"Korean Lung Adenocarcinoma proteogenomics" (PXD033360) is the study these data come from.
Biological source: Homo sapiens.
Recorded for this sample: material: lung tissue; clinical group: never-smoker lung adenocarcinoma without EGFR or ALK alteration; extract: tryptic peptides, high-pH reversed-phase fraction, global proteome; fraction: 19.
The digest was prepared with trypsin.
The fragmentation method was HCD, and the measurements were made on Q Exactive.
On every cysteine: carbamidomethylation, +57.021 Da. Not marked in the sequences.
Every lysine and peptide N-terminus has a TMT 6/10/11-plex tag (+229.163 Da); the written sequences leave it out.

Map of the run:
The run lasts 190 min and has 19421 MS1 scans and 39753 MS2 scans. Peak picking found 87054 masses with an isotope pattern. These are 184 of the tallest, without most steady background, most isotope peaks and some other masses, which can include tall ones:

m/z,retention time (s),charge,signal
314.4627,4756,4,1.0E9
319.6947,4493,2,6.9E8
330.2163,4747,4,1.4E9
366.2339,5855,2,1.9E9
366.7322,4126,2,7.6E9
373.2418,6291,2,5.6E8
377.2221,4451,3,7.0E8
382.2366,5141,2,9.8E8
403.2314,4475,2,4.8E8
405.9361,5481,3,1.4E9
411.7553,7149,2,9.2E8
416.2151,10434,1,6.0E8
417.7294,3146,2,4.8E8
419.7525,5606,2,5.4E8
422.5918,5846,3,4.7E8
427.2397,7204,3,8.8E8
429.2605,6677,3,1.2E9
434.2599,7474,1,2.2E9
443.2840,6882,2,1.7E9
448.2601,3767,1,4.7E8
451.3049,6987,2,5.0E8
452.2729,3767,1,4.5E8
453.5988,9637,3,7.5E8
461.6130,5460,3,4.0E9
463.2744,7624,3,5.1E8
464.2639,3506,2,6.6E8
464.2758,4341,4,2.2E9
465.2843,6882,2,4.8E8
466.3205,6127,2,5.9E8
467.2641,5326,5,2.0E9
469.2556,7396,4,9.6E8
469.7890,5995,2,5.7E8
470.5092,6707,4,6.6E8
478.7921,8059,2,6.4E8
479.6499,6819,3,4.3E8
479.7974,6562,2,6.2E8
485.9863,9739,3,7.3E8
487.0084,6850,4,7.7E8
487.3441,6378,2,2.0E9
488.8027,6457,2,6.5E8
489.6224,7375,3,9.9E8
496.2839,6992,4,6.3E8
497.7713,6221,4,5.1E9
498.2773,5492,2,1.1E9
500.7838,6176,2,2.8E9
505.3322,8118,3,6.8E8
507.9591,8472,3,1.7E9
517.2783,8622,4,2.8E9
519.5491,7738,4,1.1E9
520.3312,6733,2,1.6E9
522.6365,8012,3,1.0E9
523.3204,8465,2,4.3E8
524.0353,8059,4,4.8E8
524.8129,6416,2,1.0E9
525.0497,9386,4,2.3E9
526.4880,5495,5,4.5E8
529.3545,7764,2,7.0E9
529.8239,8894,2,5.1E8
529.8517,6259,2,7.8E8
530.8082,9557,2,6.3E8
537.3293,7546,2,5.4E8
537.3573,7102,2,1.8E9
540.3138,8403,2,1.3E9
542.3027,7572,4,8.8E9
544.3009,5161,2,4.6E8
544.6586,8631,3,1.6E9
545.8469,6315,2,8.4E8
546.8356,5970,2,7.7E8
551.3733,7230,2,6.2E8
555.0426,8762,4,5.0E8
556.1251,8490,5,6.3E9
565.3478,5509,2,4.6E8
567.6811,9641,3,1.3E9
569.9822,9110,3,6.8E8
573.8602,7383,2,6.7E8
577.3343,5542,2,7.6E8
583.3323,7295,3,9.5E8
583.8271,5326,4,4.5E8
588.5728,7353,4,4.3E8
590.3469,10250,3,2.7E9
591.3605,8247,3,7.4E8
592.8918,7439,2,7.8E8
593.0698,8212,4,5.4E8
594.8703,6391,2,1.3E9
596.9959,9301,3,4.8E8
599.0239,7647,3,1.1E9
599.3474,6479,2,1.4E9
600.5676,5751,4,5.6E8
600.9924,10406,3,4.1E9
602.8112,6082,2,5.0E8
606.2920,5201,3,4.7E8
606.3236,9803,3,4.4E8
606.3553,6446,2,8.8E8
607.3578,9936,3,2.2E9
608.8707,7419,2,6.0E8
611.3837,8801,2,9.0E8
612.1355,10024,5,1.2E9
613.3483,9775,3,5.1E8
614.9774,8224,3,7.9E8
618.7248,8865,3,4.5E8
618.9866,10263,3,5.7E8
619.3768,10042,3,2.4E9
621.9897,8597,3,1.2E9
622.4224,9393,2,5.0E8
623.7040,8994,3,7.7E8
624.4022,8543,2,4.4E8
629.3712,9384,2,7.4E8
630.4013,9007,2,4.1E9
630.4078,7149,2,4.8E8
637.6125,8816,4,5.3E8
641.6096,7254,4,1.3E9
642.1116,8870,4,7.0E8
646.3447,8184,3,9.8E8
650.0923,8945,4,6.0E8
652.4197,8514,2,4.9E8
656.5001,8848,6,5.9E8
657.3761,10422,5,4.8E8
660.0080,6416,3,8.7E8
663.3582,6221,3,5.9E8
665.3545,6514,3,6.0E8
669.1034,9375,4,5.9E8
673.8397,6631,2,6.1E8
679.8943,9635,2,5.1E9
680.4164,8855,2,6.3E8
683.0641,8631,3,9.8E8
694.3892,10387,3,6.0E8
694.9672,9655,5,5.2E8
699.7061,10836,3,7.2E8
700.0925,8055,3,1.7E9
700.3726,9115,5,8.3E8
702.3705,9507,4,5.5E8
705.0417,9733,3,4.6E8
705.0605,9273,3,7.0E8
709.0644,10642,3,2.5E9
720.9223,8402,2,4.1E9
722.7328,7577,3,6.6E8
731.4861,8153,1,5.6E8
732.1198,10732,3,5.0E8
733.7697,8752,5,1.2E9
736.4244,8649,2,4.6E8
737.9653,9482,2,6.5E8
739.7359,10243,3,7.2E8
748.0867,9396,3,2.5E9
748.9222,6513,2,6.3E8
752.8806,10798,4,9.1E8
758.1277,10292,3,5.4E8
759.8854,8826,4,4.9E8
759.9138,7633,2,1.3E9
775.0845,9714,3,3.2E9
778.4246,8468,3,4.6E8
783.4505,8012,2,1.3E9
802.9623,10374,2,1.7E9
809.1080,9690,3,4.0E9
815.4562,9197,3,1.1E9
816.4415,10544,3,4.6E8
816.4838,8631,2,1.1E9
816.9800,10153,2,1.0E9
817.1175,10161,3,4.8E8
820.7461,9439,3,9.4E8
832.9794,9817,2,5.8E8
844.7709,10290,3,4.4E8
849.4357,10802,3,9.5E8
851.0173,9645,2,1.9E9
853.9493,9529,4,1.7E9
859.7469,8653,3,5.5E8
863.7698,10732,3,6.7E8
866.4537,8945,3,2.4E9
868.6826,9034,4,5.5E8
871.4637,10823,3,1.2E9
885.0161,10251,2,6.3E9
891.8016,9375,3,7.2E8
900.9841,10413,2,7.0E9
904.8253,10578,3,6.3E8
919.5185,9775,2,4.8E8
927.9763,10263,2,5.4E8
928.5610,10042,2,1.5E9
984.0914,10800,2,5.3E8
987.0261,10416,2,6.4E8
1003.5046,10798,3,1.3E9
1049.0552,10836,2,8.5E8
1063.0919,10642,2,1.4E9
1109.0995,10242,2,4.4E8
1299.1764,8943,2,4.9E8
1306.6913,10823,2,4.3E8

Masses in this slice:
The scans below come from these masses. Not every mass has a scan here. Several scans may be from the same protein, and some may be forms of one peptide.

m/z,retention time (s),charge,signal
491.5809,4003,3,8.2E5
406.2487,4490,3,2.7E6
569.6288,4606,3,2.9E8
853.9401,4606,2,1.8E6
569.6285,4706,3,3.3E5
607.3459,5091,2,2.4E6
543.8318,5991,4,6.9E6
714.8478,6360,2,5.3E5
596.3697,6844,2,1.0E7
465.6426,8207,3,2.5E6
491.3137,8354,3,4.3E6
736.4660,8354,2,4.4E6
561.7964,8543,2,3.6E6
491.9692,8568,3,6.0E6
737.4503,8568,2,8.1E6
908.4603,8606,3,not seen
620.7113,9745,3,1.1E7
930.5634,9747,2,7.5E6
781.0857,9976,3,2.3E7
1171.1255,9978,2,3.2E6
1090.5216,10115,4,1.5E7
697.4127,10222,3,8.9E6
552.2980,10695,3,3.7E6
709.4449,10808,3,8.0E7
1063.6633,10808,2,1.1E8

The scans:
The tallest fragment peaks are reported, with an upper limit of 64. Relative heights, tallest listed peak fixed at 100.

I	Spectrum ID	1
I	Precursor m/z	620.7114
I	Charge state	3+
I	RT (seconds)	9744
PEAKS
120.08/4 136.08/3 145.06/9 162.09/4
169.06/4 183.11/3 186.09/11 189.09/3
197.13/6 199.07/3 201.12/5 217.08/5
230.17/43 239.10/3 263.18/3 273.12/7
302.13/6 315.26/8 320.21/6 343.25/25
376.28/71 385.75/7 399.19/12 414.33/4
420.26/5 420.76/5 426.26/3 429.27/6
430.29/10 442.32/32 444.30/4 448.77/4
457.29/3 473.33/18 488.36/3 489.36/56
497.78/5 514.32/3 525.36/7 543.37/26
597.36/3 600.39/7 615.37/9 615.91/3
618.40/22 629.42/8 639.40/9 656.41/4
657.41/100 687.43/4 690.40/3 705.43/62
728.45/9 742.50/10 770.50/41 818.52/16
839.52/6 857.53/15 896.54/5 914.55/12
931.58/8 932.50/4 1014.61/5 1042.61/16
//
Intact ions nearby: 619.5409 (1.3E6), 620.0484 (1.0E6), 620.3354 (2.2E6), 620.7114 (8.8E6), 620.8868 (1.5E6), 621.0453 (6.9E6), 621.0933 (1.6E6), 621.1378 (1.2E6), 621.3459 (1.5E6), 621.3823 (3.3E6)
Peak annotations:
376.28	y1
489.36	y2
618.40	y3
705.43	y4
818.52	y5
343.25	b1
442.32	b2
543.37	b3
657.41	b4
770.50	b5
857.53	b6
914.55	b7
1042.61	b8
600.39	y3-H2O
687.43	y4-H2O
525.36	b3-H2O
639.40	b4-H2O
839.52	b6-H2O
896.54	b7-H2O
315.26	a1
414.33	a2
629.42	a4
742.50	a5
1014.61	a8
145.06	int. SG
183.11	int. VT-H2O
186.09	int. GQ
189.09	int. SE-CO
199.07	int. SE-H2O
201.12	int. VT
217.08	int. SE
273.12	int. SGQ
230.17	whole tag
Best candidate: LVTNLSGQLSELK
Reliability: near certain, 99%
Close rivals: none

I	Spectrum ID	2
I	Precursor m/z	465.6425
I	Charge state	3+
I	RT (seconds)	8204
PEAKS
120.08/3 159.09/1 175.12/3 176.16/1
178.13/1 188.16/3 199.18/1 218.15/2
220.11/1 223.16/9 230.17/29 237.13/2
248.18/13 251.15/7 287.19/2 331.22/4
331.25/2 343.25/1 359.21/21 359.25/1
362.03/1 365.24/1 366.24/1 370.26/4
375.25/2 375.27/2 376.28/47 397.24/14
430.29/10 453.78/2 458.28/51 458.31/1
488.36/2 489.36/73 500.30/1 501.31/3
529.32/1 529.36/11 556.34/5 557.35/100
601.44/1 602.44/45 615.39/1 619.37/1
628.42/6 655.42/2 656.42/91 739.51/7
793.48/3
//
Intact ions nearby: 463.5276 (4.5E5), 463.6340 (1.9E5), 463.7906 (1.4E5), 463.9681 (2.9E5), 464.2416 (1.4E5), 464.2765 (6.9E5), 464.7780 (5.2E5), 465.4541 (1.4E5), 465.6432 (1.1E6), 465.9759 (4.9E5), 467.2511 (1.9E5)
Peak annotations:
376.28	y1
489.36	y2
602.44	y3
739.51	y4
370.26	y4++
359.21	b1
458.28	b2
557.35	b3
656.42	b4
793.48	b5
397.24	b5++
453.78	b6++
359.25	y1-NH3
331.22	a1
430.29	a2
529.36	a3
628.42	a4
223.16	int. HL-CO
237.13	int. VH
251.15	int. HL
230.17	whole tag
Best candidate: EVVVHLLK
Reliability: near certain, 99%
Close rivals: none

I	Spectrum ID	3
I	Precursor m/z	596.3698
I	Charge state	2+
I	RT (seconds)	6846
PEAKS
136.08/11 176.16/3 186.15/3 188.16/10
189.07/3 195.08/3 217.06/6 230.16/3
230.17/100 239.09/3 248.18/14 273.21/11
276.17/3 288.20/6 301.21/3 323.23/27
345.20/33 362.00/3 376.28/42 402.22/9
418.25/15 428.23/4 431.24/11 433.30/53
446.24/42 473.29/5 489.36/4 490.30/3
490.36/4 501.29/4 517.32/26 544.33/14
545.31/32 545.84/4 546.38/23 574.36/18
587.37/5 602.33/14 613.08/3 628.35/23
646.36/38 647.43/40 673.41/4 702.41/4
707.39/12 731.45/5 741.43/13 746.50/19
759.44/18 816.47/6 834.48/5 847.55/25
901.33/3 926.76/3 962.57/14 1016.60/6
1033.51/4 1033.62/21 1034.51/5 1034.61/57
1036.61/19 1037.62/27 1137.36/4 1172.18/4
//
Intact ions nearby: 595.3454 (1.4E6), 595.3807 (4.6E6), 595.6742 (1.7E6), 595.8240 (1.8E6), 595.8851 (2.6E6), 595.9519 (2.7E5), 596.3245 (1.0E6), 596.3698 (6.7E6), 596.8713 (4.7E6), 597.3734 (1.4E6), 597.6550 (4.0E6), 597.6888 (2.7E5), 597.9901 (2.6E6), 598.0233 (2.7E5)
Peak annotations:
376.28	y1
433.30	y2
546.38	y3
647.43	y4
746.50	y5
847.55	y6
345.20	b1
446.24	b2
545.31	b3
646.36	b4
759.44	b5
816.47	b6
428.23	b2-H2O
628.35	b4-H2O
741.43	b5-H2O
418.25	a2
517.32	a3
731.45	a5
587.37	p-H2O++
230.17	whole tag
Best candidate: DTVTIGK
Reliability: near certain, 99%
Close rivals: none

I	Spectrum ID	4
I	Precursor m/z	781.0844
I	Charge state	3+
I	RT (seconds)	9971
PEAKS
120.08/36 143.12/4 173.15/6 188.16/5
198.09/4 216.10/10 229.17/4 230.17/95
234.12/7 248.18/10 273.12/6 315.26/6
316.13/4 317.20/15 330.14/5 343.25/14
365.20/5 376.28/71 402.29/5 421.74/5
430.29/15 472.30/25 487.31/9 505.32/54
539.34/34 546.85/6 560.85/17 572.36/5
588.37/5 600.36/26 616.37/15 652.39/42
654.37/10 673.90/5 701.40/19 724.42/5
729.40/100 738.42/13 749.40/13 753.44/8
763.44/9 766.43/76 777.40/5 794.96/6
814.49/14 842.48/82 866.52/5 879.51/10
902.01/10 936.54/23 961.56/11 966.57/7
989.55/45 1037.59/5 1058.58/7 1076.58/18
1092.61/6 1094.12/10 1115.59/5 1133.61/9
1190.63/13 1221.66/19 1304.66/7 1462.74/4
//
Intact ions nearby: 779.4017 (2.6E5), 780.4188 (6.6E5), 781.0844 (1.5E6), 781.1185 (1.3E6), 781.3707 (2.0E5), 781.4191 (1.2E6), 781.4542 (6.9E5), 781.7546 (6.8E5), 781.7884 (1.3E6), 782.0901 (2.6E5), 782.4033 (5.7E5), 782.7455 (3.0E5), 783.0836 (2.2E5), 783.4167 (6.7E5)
Peak annotations:
376.28	y1
505.32	y2
652.39	y3
766.43	y4
879.51	y5
936.54	y6
1037.59	y7
343.25	b1
472.30	b2
600.36	b3
729.40	b4
842.48	b5
989.55	b6
1076.58	b7
1133.61	b8
1190.63	b9
1304.66	b10
1462.74	b12
487.31	y2-H2O
749.40	y4-NH3
1058.58	b7-H2O
1115.59	b8-H2O
315.26	a1
572.36	a3
701.40	a4
814.49	a5
961.56	a6
198.09	int. NT-H2O
216.10	int. NT
273.12	int. GNT
316.13	int. SGGN
330.14	int. GGNT
120.08	imm. F
230.17	whole tag
Best candidate: LEQELFSGGNTGINFEK
Reliability: near certain, 99%
Close rivals: none

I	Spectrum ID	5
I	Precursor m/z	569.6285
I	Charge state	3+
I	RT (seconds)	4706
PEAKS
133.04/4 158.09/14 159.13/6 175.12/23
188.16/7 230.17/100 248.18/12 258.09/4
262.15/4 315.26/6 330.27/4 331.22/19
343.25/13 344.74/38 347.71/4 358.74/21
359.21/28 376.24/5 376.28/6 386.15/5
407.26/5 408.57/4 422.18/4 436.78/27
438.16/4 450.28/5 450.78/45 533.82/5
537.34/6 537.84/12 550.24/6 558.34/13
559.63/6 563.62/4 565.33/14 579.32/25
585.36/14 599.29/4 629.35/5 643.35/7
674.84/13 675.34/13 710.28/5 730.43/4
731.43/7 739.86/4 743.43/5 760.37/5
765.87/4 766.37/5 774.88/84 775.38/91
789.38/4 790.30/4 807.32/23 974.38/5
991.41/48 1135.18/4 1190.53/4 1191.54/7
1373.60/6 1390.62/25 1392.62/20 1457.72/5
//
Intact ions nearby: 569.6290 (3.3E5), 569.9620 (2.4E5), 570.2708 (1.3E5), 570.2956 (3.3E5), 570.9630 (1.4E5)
Peak annotations:
175.12	y1
262.15	y2
422.18	y3
550.24	y4
710.28	y5
807.32	y6
991.41	y8
674.84	y9++
359.21	b1
358.74	b2++
407.26	b3++
450.78	b4++
579.32	b6++
643.35	b7++
158.09	y1-NH3
790.30	y6-NH3
974.38	y8-NH3
331.22	a1
563.62	p-H2O+++
386.15	int. PCQ
133.04	imm. C(cam)
230.17	whole tag
675.34	y9++ isotope
Best candidate: EKPSPCQCSR
Reliability: near certain, 99%
Close rivals: none

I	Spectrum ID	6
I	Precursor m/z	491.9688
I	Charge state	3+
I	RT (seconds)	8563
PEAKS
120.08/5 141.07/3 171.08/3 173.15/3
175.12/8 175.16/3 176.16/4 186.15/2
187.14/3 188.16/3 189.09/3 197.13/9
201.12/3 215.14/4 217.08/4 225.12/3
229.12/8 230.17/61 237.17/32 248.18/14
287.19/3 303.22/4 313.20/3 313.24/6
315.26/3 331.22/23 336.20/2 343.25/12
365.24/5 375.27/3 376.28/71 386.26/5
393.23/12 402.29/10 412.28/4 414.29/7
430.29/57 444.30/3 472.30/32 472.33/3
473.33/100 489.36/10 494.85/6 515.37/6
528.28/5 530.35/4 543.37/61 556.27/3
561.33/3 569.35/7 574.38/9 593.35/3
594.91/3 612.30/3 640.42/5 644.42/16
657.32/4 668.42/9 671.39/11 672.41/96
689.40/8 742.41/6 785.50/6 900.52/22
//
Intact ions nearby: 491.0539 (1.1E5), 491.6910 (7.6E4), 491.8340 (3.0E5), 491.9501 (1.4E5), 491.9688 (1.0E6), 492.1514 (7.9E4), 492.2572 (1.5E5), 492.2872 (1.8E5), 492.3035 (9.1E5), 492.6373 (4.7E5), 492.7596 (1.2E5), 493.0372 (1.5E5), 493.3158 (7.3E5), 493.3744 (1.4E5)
Peak annotations:
376.28	y1
473.33	y2
237.17	y2++
574.38	y3
689.40	y4
331.22	b1
430.29	b2
543.37	b3
672.41	b4
785.50	b5
900.52	b6
671.39	y4-H2O
336.20	y4-H2O++
393.23	y5-NH3++
412.28	b2-H2O
303.22	a1
402.29	a2
515.37	a3
644.42	a4
189.09	int. DT-CO
201.12	int. ID-CO
217.08	int. DT
229.12	int. ID
230.17	whole tag
Best candidate: TVLEIDTPK
Reliability: near certain, 99%
Close rivals: none

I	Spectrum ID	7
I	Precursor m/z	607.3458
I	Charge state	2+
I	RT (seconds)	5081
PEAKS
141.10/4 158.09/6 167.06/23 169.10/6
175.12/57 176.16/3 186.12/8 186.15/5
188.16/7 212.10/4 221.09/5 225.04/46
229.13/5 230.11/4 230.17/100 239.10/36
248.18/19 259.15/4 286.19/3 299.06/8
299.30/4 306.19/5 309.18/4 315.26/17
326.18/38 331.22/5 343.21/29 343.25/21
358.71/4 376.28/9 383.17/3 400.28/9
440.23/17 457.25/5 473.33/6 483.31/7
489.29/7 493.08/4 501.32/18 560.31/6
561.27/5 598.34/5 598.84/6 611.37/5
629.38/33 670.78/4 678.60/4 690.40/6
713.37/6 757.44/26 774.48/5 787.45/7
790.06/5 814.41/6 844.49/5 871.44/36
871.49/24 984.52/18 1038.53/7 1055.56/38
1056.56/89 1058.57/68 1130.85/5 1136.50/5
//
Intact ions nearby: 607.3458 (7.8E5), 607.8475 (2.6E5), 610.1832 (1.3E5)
Peak annotations:
175.12	y1
343.21	y3
457.25	y4
229.13	y4++
713.37	y6
814.41	y7
871.44	y8
343.25	b1
400.28	b2
501.32	b3
629.38	b4
757.44	b5
871.49	b6
158.09	y1-NH3
326.18	y3-NH3
440.23	y4-NH3
483.31	b3-H2O
611.37	b4-H2O
315.26	a1
473.33	a3
598.34	p-H2O++
598.84	p-NH3++
230.17	whole tag
Best candidate: LGTQQNPAR
Reliability: near certain, 99%
Close rivals: none

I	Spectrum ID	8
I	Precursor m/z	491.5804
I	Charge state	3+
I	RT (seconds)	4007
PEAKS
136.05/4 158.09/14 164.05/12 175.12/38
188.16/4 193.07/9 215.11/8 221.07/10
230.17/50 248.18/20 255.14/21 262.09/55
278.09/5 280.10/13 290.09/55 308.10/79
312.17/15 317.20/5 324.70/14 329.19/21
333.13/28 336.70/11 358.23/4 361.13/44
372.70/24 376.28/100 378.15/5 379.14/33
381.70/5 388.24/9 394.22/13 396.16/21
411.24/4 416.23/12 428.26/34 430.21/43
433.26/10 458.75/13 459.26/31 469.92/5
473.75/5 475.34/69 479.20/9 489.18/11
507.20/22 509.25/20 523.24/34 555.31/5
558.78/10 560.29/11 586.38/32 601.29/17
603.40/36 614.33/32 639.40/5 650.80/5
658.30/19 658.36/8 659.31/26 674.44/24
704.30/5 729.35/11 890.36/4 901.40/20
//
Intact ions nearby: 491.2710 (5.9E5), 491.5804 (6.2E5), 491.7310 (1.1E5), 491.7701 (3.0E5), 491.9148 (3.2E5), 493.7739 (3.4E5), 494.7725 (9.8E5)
Peak annotations:
175.12	y1
329.19	y3
428.26	y4
614.33	y6
729.35	y7
901.40	y9
416.23	b2
372.70	b5++
430.21	b6++
523.24	b8++
601.29	b10++
158.09	y1-NH3
255.14	y2-NH3
312.17	y3-NH3
411.24	y4-NH3
555.31	b3-NH3
388.24	a2
230.17	whole tag
Best candidate: GERGDDGEVGPR
Reliability: near certain, 99%
Close rivals: none

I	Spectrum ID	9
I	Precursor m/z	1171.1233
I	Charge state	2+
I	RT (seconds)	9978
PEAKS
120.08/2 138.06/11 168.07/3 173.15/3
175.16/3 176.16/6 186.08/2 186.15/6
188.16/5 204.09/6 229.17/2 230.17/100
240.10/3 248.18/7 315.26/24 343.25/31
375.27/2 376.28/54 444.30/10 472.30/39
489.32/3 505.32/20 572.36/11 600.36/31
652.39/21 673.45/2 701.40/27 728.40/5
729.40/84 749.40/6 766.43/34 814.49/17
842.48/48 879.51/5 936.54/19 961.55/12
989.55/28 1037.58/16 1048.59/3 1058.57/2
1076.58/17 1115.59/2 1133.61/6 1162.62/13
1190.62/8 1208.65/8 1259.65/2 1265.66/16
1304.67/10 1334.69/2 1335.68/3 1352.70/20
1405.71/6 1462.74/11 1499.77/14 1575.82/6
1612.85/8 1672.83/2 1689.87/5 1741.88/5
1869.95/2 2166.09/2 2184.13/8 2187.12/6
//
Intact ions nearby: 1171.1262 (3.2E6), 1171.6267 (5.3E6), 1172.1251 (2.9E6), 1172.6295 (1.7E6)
Same neutral mass as scan 4, in a different charge state and at about the same time. The peaks in common include scan 4's b12, y1, y2, y3, y4, y5, y6 and y7.
Peak annotations:
376.28	y1
505.32	y2
652.39	y3
766.43	y4
879.51	y5
936.54	y6
1037.58	y7
1208.65	y9
1265.66	y10
1352.70	y11
1499.77	y12
1612.85	y13
1741.88	y14
1869.95	y15
343.25	b1
472.30	b2
600.36	b3
729.40	b4
842.48	b5
989.55	b6
1076.58	b7
1133.61	b8
1190.62	b9
1304.67	b10
1405.71	b11
1462.74	b12
1575.82	b13
1689.87	b14
749.40	y4-NH3
1334.69	y11-H2O
1335.68	y11-NH3
1058.57	b7-H2O
1115.59	b8-H2O
1672.83	b14-NH3
315.26	a1
444.30	a2
572.36	a3
701.40	a4
814.49	a5
1048.59	a7
1162.62	p-NH3++
120.08	imm. F
230.17	whole tag
Best candidate: LEQELFSGGNTGINFEK
Reliability: near certain, 99%
Close rivals: none

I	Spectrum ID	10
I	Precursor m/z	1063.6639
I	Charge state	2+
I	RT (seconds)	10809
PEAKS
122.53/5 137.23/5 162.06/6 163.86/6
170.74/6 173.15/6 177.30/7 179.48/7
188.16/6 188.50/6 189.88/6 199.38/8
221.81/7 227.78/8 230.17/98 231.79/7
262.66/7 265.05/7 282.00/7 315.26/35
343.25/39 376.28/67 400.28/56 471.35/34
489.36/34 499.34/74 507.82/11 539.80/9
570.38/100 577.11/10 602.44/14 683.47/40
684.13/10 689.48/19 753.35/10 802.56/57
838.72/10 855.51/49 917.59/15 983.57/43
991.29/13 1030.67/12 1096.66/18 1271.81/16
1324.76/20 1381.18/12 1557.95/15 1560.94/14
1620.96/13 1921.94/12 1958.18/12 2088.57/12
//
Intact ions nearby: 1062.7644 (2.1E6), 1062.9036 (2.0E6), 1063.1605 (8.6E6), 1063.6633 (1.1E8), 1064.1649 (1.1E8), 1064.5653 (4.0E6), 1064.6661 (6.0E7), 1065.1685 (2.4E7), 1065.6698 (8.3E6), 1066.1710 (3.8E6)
Peak annotations:
376.28	y1
489.36	y2
602.44	y3
689.48	y4
802.56	y5
917.59	y6
1030.67	y7
1271.81	y9
343.25	b1
400.28	b2
499.34	b3
570.38	b4
683.47	b5
855.51	b7
983.57	b8
1096.66	b9
1324.76	b11
315.26	a1
471.35	a3
230.17	whole tag
Best candidate: IGVAIGDQILDLSIIK
Reliability: near certain, 99%
Close rivals: none

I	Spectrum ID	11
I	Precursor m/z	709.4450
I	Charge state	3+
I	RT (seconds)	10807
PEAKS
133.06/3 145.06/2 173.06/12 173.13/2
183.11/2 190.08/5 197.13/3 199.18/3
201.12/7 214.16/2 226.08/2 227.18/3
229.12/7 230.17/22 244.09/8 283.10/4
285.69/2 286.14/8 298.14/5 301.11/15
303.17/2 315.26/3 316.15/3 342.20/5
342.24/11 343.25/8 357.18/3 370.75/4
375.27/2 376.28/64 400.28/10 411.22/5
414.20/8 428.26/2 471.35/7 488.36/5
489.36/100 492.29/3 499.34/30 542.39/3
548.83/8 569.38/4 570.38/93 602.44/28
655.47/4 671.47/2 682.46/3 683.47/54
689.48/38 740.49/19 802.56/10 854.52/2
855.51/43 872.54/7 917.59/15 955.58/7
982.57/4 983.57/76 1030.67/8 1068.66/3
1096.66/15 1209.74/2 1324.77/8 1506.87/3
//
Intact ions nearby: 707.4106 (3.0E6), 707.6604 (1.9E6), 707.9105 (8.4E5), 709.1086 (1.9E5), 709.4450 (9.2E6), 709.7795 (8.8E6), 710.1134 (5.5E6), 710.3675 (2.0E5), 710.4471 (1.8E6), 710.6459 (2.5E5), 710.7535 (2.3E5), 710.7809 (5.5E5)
The same neutral mass as scan 10, at another charge and at about the same time. Shared peaks include scan 10's b11, y1, y2, y3, y4, y5, y6 and y7.
Peak annotations:
376.28	y1
489.36	y2
602.44	y3
689.48	y4
802.56	y5
917.59	y6
1030.67	y7
343.25	b1
400.28	b2
499.34	b3
570.38	b4
683.47	b5
740.49	b6
855.51	b7
983.57	b8
1096.66	b9
1209.74	b10
1324.77	b11
671.47	y4-H2O
1506.87	b13-H2O
315.26	a1
471.35	a3
542.39	a4
655.47	a5
955.58	a8
1068.66	a9
145.06	int. GD-CO
173.06	int. GD
173.13	int. LS-CO
183.11	int. LS-H2O
199.18	int. IL-CO
201.12	int. LS
227.18	int. IL
229.12	int. LD
244.09	int. DQ
286.14	int. IGD
298.14	int. DLS-H2O
301.11	int. GDQ
316.15	int. DLS
342.20	int. ILD
357.18	int. DQI
414.20	int. IGDQ
230.17	whole tag
Best candidate: IGVAIGDQILDLSIIK
Reliability: near certain, 99%
Close rivals: none

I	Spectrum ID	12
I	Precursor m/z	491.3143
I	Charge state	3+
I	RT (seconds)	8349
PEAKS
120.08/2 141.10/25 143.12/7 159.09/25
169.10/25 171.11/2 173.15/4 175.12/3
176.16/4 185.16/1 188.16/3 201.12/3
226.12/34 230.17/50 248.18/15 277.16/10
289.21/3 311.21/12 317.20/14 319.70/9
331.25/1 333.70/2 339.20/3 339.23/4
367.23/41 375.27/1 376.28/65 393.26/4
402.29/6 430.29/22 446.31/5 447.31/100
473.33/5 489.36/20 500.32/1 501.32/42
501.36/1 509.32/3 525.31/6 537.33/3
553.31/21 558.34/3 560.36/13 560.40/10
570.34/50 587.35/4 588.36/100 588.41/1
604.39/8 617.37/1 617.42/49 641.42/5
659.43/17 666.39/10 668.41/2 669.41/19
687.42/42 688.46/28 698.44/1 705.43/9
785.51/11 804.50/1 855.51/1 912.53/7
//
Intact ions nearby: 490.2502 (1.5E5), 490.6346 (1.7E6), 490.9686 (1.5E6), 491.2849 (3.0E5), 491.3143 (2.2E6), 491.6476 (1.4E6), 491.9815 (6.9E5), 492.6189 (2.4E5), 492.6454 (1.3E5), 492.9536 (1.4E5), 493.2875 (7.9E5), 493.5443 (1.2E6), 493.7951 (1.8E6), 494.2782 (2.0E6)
Peak annotations:
376.28	y1
447.31	y2
560.40	y3
617.42	y4
688.46	y5
785.51	y6
393.26	y6++
317.20	b1
430.29	b2
501.32	b3
588.36	b4
687.42	b5
855.51	b7
912.53	b8
570.34	b4-H2O
669.41	b5-H2O
289.21	a1
402.29	a2
473.33	a3
560.36	a4
659.43	a5
141.10	int. PA-CO
143.12	int. GI-CO
169.10	int. PA
171.11	int. GI
226.12	int. PAG
339.20	int. PAGI
230.17	whole tag
Best candidate: SLASVPAGIAK
Reliability: near certain, 99%
Close rivals: none
Likely interfering peptide: HWLVTDIK/3 at m/z 490.63, with y2 489.36, b2 553.31, y3 604.39, b3 666.39, y4 705.43, y5 804.50

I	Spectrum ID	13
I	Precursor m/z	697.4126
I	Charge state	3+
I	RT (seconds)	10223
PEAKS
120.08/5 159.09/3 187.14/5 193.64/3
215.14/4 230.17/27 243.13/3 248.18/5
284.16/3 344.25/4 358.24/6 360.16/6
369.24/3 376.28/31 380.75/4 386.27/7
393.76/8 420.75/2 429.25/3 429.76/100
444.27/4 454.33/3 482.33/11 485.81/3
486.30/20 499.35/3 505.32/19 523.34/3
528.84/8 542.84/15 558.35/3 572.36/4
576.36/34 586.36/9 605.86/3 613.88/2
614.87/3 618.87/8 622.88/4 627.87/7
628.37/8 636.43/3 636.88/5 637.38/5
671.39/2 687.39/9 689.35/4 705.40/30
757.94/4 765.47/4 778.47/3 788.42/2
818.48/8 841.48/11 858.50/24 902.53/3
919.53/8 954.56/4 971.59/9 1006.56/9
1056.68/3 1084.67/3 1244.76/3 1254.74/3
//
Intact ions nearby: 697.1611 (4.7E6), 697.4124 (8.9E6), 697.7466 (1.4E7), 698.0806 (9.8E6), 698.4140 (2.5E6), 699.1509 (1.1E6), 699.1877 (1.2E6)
Peak annotations:
376.28	y1
505.32	y2
576.36	y3
705.40	y4
818.48	y5
919.53	y6
1006.56	y7
386.27	b1
193.64	b1++
499.35	b2
858.50	b5
429.76	b5++
971.59	b6
486.30	b6++
1084.67	b7
542.84	b7++
586.36	b8++
636.88	b9++
757.94	b11++
558.35	y3-H2O
687.39	y4-H2O
482.33	b2-NH3
841.48	b5-NH3
420.75	b5-H2O++
954.56	b6-NH3
1254.74	b9-H2O
627.87	b9-H2O++
1056.68	a7
187.14	int. TL-CO
215.14	int. TL
243.13	int. LE
360.16	int. PFD
120.08	imm. F
230.17	whole tag
628.37	b9-H2O++ isotope
637.38	b9++ isotope
Best candidate: RIPFDLLSTLEAEK
Reliability: near certain, 99%
Close rivals: none

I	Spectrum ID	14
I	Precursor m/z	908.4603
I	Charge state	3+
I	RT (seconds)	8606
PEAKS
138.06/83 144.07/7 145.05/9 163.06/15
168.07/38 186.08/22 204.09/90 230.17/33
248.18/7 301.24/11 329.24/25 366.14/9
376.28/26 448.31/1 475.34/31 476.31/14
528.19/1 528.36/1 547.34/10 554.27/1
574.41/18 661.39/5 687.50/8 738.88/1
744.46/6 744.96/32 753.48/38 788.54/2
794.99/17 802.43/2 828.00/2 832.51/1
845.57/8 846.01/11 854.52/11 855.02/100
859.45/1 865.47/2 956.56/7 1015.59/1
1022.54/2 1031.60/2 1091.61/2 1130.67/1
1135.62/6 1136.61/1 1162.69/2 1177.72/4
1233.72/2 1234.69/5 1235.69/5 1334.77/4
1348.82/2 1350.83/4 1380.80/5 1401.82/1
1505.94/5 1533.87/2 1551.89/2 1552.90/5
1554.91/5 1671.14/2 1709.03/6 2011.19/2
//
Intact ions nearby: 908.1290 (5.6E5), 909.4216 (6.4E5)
Peak annotations:
376.28	y1
475.34	y2
574.41	y3
687.50	y4
788.54	y5
845.57	y6
1177.72	y9
329.24	b1
476.31	b2
547.34	b3
661.39	b4
1031.60	b8
1130.67	b9
802.43	b6-NH3
301.24	a1
448.31	a2
138.06	HexNAc fragment oxonium
144.07	HexNAc fragment oxonium
168.07	HexNAc-2H2O oxonium
186.08	HexNAc-H2O oxonium
204.09	HexNAc oxonium
366.14	HexHexNAc oxonium
528.19	Hex2HexNAc oxonium
753.48	Y0++
855.02	Y1++
956.56	Y2++
1505.94	Y0
1709.03	Y1
230.17	whole tag
Best candidate: VFAN(+1216.42)GTLVVK with an M+1 precursor
Reliability: very likely, 90%
Close rivals: none

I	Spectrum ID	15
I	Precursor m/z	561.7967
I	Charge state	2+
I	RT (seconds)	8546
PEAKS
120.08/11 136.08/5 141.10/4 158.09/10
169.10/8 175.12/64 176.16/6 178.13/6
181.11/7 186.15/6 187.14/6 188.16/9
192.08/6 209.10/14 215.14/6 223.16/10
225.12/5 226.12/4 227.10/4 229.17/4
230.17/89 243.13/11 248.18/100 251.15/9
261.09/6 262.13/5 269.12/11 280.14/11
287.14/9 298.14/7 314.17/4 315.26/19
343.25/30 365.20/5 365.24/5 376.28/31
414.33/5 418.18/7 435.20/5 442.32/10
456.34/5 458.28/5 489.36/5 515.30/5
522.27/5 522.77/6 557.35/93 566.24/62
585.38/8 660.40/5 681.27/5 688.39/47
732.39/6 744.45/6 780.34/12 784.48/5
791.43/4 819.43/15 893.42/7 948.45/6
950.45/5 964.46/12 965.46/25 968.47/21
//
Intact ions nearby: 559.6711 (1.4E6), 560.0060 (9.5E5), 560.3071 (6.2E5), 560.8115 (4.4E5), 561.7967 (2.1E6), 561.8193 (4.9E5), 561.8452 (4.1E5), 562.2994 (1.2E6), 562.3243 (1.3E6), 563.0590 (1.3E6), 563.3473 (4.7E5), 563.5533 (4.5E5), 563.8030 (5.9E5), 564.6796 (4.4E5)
Peak annotations:
175.12	y1
435.20	y3
566.24	y4
681.27	y5
780.34	y6
343.25	b1
442.32	b2
557.35	b3
688.39	b4
819.43	b5
158.09	y1-NH3
287.14	y2-NH3
418.18	y3-NH3
315.26	a1
414.33	a2
660.40	a4
791.43	a5
261.09	int. ME
230.17	whole tag
Best candidate: LVDMMER
Reliability: near certain, 99%
Close rivals: none

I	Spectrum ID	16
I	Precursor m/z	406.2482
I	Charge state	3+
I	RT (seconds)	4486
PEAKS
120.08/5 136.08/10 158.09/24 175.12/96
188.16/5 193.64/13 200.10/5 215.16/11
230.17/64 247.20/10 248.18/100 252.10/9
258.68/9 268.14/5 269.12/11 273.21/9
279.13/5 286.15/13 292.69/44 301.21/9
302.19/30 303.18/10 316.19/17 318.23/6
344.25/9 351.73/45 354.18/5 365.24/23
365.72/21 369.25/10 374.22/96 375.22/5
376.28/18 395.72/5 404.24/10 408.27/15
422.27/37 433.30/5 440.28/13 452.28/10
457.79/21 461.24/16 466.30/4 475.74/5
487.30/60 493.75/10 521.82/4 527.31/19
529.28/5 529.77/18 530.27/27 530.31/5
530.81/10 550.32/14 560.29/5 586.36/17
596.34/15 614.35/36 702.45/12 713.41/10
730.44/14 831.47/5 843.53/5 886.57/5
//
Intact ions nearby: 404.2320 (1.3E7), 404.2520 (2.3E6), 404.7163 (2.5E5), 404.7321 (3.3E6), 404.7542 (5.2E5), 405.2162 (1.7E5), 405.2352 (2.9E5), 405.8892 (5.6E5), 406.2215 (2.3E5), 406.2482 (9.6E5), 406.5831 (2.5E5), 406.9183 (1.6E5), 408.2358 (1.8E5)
Peak annotations:
175.12	y1
303.18	y2
374.22	y3
487.30	y4
586.36	y5
831.47	y8
193.64	b1++
316.19	b4++
730.44	b5
365.72	b5++
843.53	b6
422.27	b6++
457.79	b7++
521.82	b8++
158.09	y1-NH3
286.15	y2-NH3
440.28	b2-NH3
527.31	b3-NH3
614.35	b4-NH3
713.41	b5-NH3
702.45	a5
200.10	int. AQ
230.17	whole tag
Best candidate: RASSVLAQR
Reliability: near certain, 99%
Close rivals: none

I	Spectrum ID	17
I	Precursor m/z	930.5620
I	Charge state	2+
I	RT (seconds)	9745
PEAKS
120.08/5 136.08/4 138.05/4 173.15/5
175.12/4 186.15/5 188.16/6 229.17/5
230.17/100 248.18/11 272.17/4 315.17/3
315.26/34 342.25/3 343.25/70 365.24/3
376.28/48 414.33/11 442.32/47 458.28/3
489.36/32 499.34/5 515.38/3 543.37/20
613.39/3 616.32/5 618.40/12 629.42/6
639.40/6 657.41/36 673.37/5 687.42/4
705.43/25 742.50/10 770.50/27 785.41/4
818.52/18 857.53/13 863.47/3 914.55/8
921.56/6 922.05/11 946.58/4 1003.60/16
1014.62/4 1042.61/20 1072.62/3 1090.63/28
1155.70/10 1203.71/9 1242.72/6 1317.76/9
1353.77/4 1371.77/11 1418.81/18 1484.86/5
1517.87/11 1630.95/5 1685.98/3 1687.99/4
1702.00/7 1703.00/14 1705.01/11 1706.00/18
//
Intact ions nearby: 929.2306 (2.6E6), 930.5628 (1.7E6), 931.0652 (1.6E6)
The same neutral mass as scan 1, in a different charge state and at about the same time. The peaks in common include that scan's b6, b7, b8, y1, y2, y3, y4 and y5.
Peak annotations:
376.28	y1
489.36	y2
618.40	y3
705.43	y4
818.52	y5
946.58	y6
1003.60	y7
1090.63	y8
1203.71	y9
1317.76	y10
1418.81	y11
1517.87	y12
343.25	b1
442.32	b2
543.37	b3
657.41	b4
770.50	b5
857.53	b6
914.55	b7
1042.61	b8
1155.70	b9
1242.72	b10
1371.77	b11
1484.86	b12
687.42	y4-H2O
1072.62	y8-H2O
639.40	b4-H2O
1353.77	b11-H2O
315.26	a1
414.33	a2
515.38	a3
629.42	a4
742.50	a5
1014.62	a8
921.56	p-H2O++
922.05	p-NH3++
315.17	int. VTN
230.17	whole tag
Best candidate: LVTNLSGQLSELK
Reliability: near certain, 99%
Close rivals: none

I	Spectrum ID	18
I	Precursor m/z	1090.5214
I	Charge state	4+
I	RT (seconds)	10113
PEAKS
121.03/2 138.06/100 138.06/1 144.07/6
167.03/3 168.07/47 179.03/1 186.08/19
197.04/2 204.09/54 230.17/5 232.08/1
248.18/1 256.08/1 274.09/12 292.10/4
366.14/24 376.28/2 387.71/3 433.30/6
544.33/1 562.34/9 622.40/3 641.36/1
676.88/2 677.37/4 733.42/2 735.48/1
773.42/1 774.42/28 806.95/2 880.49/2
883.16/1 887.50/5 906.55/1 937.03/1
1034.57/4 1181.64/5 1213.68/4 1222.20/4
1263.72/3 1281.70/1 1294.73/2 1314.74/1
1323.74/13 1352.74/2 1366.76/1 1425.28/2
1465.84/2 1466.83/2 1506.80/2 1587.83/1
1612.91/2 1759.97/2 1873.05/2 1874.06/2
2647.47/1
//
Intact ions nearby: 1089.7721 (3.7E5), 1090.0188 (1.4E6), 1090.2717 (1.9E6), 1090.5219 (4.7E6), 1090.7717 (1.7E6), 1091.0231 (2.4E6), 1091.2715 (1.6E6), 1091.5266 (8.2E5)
Peak annotations:
376.28	y1
906.55	y6
774.42	y12++
1759.97	y14
880.49	y14++
887.50	b6
138.06	HexNAc fragment oxonium
144.07	HexNAc fragment oxonium
168.07	HexNAc-2H2O oxonium
186.08	HexNAc-H2O oxonium
204.09	HexNAc oxonium
274.09	NeuAc-H2O oxonium
292.10	NeuAc oxonium
366.14	HexHexNAc oxonium
1323.74	Y0++
1425.28	Y1++
230.17	whole tag
Best candidate: TLNLTDVIEELAQASTQTLK plus an N-glycan near 1711 Da; its composition is open, taking the precursor as the M+2 isotope peak
Reliability: very likely, 90%
Close rivals: none

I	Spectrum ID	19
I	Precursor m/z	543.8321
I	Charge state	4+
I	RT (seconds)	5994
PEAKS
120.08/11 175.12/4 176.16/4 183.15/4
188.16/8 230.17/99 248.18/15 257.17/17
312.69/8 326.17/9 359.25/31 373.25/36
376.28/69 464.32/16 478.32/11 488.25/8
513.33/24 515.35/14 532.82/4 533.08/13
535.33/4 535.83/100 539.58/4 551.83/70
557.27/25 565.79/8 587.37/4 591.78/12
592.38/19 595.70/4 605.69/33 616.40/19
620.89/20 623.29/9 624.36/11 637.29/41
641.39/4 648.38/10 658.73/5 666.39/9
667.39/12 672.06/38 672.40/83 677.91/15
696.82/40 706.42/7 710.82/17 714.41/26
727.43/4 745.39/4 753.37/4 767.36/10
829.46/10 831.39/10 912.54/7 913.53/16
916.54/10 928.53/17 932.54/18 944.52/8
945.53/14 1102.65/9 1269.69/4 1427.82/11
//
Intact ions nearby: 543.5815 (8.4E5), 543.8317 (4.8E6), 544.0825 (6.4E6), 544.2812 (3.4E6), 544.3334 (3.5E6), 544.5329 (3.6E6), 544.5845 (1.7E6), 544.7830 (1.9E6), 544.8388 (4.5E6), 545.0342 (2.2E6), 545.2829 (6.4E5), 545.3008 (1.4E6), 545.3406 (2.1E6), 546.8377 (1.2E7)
Peak annotations:
376.28	y1
1102.65	y8
551.83	y8++
1427.82	y11
714.41	y11++
595.70	y12+++
373.25	b3++
478.32	b5++
535.83	b6++
592.38	b7++
620.89	b8++
677.91	b9++
706.42	b10++
515.35	y2-NH3
616.40	y3-NH3
539.58	p-NH3++++
326.17	int. PID
230.17	whole tag
Best candidate: GTKPIDLGNGQTRK
Reliability: near certain, 99%
Close rivals: none

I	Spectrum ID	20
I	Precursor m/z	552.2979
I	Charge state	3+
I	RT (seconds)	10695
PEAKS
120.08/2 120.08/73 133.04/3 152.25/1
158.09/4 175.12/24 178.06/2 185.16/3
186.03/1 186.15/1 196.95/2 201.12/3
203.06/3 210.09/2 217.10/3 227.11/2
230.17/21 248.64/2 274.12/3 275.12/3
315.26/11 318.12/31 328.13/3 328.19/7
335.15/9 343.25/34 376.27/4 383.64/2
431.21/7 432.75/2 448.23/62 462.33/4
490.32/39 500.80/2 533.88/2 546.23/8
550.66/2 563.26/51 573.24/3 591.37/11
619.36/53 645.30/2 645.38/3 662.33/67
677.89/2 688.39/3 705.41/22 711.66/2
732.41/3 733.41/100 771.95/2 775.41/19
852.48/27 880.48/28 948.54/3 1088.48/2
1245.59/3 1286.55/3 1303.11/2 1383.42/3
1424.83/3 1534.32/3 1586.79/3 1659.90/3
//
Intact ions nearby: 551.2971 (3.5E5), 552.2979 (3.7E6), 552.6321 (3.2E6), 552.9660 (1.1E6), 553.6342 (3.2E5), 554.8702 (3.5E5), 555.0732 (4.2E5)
Peak annotations:
175.12	y1
335.15	y2
448.23	y3
563.26	y4
662.33	y5
775.41	y6
343.25	b1
490.32	b2
619.36	b3
733.41	b4
880.48	b5
158.09	y1-NH3
318.12	y2-NH3
431.21	y3-NH3
546.23	y4-NH3
645.30	y5-NH3
315.26	a1
462.33	a2
591.37	a3
705.41	a4
852.48	a5
274.12	int. IC
328.19	int. LVD
120.08	imm. F
133.04	imm. C(cam)
230.17	whole tag
Best candidate: LFENFLVDICR
Reliability: near certain, 99%
Close rivals: none

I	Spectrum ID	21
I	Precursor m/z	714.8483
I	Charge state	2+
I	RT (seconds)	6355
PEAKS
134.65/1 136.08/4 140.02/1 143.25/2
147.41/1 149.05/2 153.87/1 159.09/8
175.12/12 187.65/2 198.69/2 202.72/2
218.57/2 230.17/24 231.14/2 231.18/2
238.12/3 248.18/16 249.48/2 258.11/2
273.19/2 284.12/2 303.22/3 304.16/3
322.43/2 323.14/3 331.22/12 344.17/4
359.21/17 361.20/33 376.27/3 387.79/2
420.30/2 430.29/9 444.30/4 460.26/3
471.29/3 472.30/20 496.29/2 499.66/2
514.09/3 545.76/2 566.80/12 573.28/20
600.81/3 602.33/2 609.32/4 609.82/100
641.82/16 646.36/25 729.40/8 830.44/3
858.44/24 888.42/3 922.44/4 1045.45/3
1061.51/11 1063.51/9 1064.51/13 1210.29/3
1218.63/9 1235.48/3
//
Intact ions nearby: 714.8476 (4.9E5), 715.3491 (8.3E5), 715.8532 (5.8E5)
Peak annotations: no ion series assigned
Best candidate: unassigned

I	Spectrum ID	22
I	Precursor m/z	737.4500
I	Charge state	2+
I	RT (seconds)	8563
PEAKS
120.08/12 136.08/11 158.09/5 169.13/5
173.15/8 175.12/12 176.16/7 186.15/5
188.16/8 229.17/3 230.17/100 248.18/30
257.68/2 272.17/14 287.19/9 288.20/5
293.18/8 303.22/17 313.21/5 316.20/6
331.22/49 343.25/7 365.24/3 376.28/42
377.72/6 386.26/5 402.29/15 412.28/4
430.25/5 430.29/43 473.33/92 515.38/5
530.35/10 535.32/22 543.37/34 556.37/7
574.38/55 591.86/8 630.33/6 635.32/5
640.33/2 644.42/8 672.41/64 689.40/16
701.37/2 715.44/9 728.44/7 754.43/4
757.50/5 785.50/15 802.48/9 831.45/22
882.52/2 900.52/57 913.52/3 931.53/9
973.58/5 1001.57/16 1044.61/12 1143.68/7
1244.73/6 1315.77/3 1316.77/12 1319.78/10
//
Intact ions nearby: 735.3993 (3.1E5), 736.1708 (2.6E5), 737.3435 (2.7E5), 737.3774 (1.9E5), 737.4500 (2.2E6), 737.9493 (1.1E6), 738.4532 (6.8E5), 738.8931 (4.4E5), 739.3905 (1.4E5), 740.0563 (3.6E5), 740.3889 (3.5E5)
Same neutral mass as scan 6, in a different charge state and at about the same time. Shared peaks include scan 6's b3, b4, b5, b6, y1, y2, y3 and y4.
Peak annotations:
376.28	y1
473.33	y2
574.38	y3
689.40	y4
802.48	y5
931.53	y6
1044.61	y7
1143.68	y8
331.22	b1
430.29	b2
543.37	b3
672.41	b4
785.50	b5
900.52	b6
1001.57	b7
556.37	y3-H2O
913.52	y6-H2O
412.28	b2-H2O
882.52	b6-H2O
303.22	a1
402.29	a2
515.38	a3
644.42	a4
757.50	a5
973.58	a7
728.44	p-H2O++
230.17	whole tag
Best candidate: TVLEIDTPK
Reliability: near certain, 99%
Close rivals: none

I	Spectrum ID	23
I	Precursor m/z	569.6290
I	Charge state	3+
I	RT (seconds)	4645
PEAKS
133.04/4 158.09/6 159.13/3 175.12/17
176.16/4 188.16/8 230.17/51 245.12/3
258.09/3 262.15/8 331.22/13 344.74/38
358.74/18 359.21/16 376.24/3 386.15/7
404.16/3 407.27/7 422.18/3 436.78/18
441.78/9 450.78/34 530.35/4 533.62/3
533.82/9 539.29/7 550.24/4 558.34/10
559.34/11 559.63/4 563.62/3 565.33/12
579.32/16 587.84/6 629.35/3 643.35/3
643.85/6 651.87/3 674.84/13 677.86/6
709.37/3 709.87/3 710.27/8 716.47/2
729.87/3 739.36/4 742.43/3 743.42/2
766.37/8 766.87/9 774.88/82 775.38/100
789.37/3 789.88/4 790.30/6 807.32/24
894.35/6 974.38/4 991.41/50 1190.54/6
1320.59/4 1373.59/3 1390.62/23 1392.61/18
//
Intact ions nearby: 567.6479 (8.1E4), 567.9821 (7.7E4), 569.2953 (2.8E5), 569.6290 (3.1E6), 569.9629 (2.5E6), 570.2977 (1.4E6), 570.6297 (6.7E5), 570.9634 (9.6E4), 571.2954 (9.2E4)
Same precursor as scan 5. Recurring here: that scan's y1, y2, y3, y4, y5, y6, y8 and y9++.
Peak annotations:
175.12	y1
262.15	y2
422.18	y3
550.24	y4
710.27	y5
807.32	y6
404.16	y6++
894.35	y7
991.41	y8
674.84	y9++
359.21	b1
716.47	b2
358.74	b2++
407.27	b3++
450.78	b4++
579.32	b6++
643.35	b7++
158.09	y1-NH3
245.12	y2-NH3
790.30	y6-NH3
974.38	y8-NH3
441.78	b4-H2O++
331.22	a1
563.62	p-H2O+++
386.15	int. PCQ
133.04	imm. C(cam)
230.17	whole tag
Best candidate: EKPSPCQCSR
Reliability: near certain, 99%
Close rivals: none

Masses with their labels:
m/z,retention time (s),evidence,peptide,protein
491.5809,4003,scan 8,GERGDDGEVGPR,COL5A1
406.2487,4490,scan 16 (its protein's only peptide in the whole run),RASSVLAQR,EI24 (rests on one peptide)
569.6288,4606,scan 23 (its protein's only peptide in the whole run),EKPSPCQCSR,TFF2 (rests on one peptide)
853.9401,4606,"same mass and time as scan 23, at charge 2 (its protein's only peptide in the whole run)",EKPSPCQCSR,TFF2 (rests on one peptide)
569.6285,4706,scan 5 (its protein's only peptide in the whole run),EKPSPCQCSR,TFF2 (rests on one peptide)
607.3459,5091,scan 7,LGTQQNPAR,COL5A1
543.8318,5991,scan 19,GTKPIDLGNGQTRK,FAH
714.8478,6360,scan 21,unassigned,-
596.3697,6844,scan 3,DTVTIGK,MXRA5
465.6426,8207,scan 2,EVVVHLLK,HERC4
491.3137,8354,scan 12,SLASVPAGIAK,MXRA5
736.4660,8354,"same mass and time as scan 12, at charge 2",SLASVPAGIAK,MXRA5
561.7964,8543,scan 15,LVDMMER,DDX3X (or a close relative)
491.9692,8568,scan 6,TVLEIDTPK,COL5A1
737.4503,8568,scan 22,TVLEIDTPK,COL5A1
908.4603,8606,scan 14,VFAN(+1216.42)GTLVVK with an M+1 precursor,MXRA5
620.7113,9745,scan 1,LVTNLSGQLSELK,ITPR1
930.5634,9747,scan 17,LVTNLSGQLSELK,ITPR1
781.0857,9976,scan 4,LEQELFSGGNTGINFEK,DDX3X (or a close relative)
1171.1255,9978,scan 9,LEQELFSGGNTGINFEK,DDX3X (or a close relative)
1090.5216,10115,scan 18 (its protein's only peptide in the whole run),"TLNLTDVIEELAQASTQTLK with an N-glycan of about 1711 Da, composition not settled, taking the precursor as the M+2 isotope peak",IGSF10 (rests on one peptide)
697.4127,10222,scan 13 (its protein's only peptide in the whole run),RIPFDLLSTLEAEK,ARHGAP5 (rests on one peptide)
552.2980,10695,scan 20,LFENFLVDICR,ITPR1
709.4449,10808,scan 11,IGVAIGDQILDLSIIK,FAH
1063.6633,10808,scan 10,IGVAIGDQILDLSIIK,FAH

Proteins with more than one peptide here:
- Scans 1, 17 and 20: 2 peptides of Inositol 1,4,5-trisphosphate-gated calcium channel ITPR1 (ITPR1, Q14643). These scans cover residues 1459-1469 and 2716-2728 of its 2758 residues.
- Scans 3, 12 and 14: 3 peptides of Matrix-remodeling-associated protein 5 (MXRA5, Q9NR99). These scans cover residues 45-55, 583-589 and 2200-2209 of its 2828 residues.
- Scans 4, 9 and 15: 2 peptides of ATP-dependent RNA helicase DDX3X (DDX3X, O00571). These scans cover residues 146-162 and 327-333 of its 662 residues. Each could also come from a close relative.
- Scans 6, 7, 8 and 22: 3 peptides of Collagen alpha-1(V) chain (COL5A1, P20908). These scans cover residues 661-672, 1629-1637 and 1798-1806 of its 1838 residues.
- Scans 10, 11 and 19: 2 peptides of Fumarylacetoacetase (FAH, P16930). These scans cover residues 32-47 and 369-382 of its 419 residues.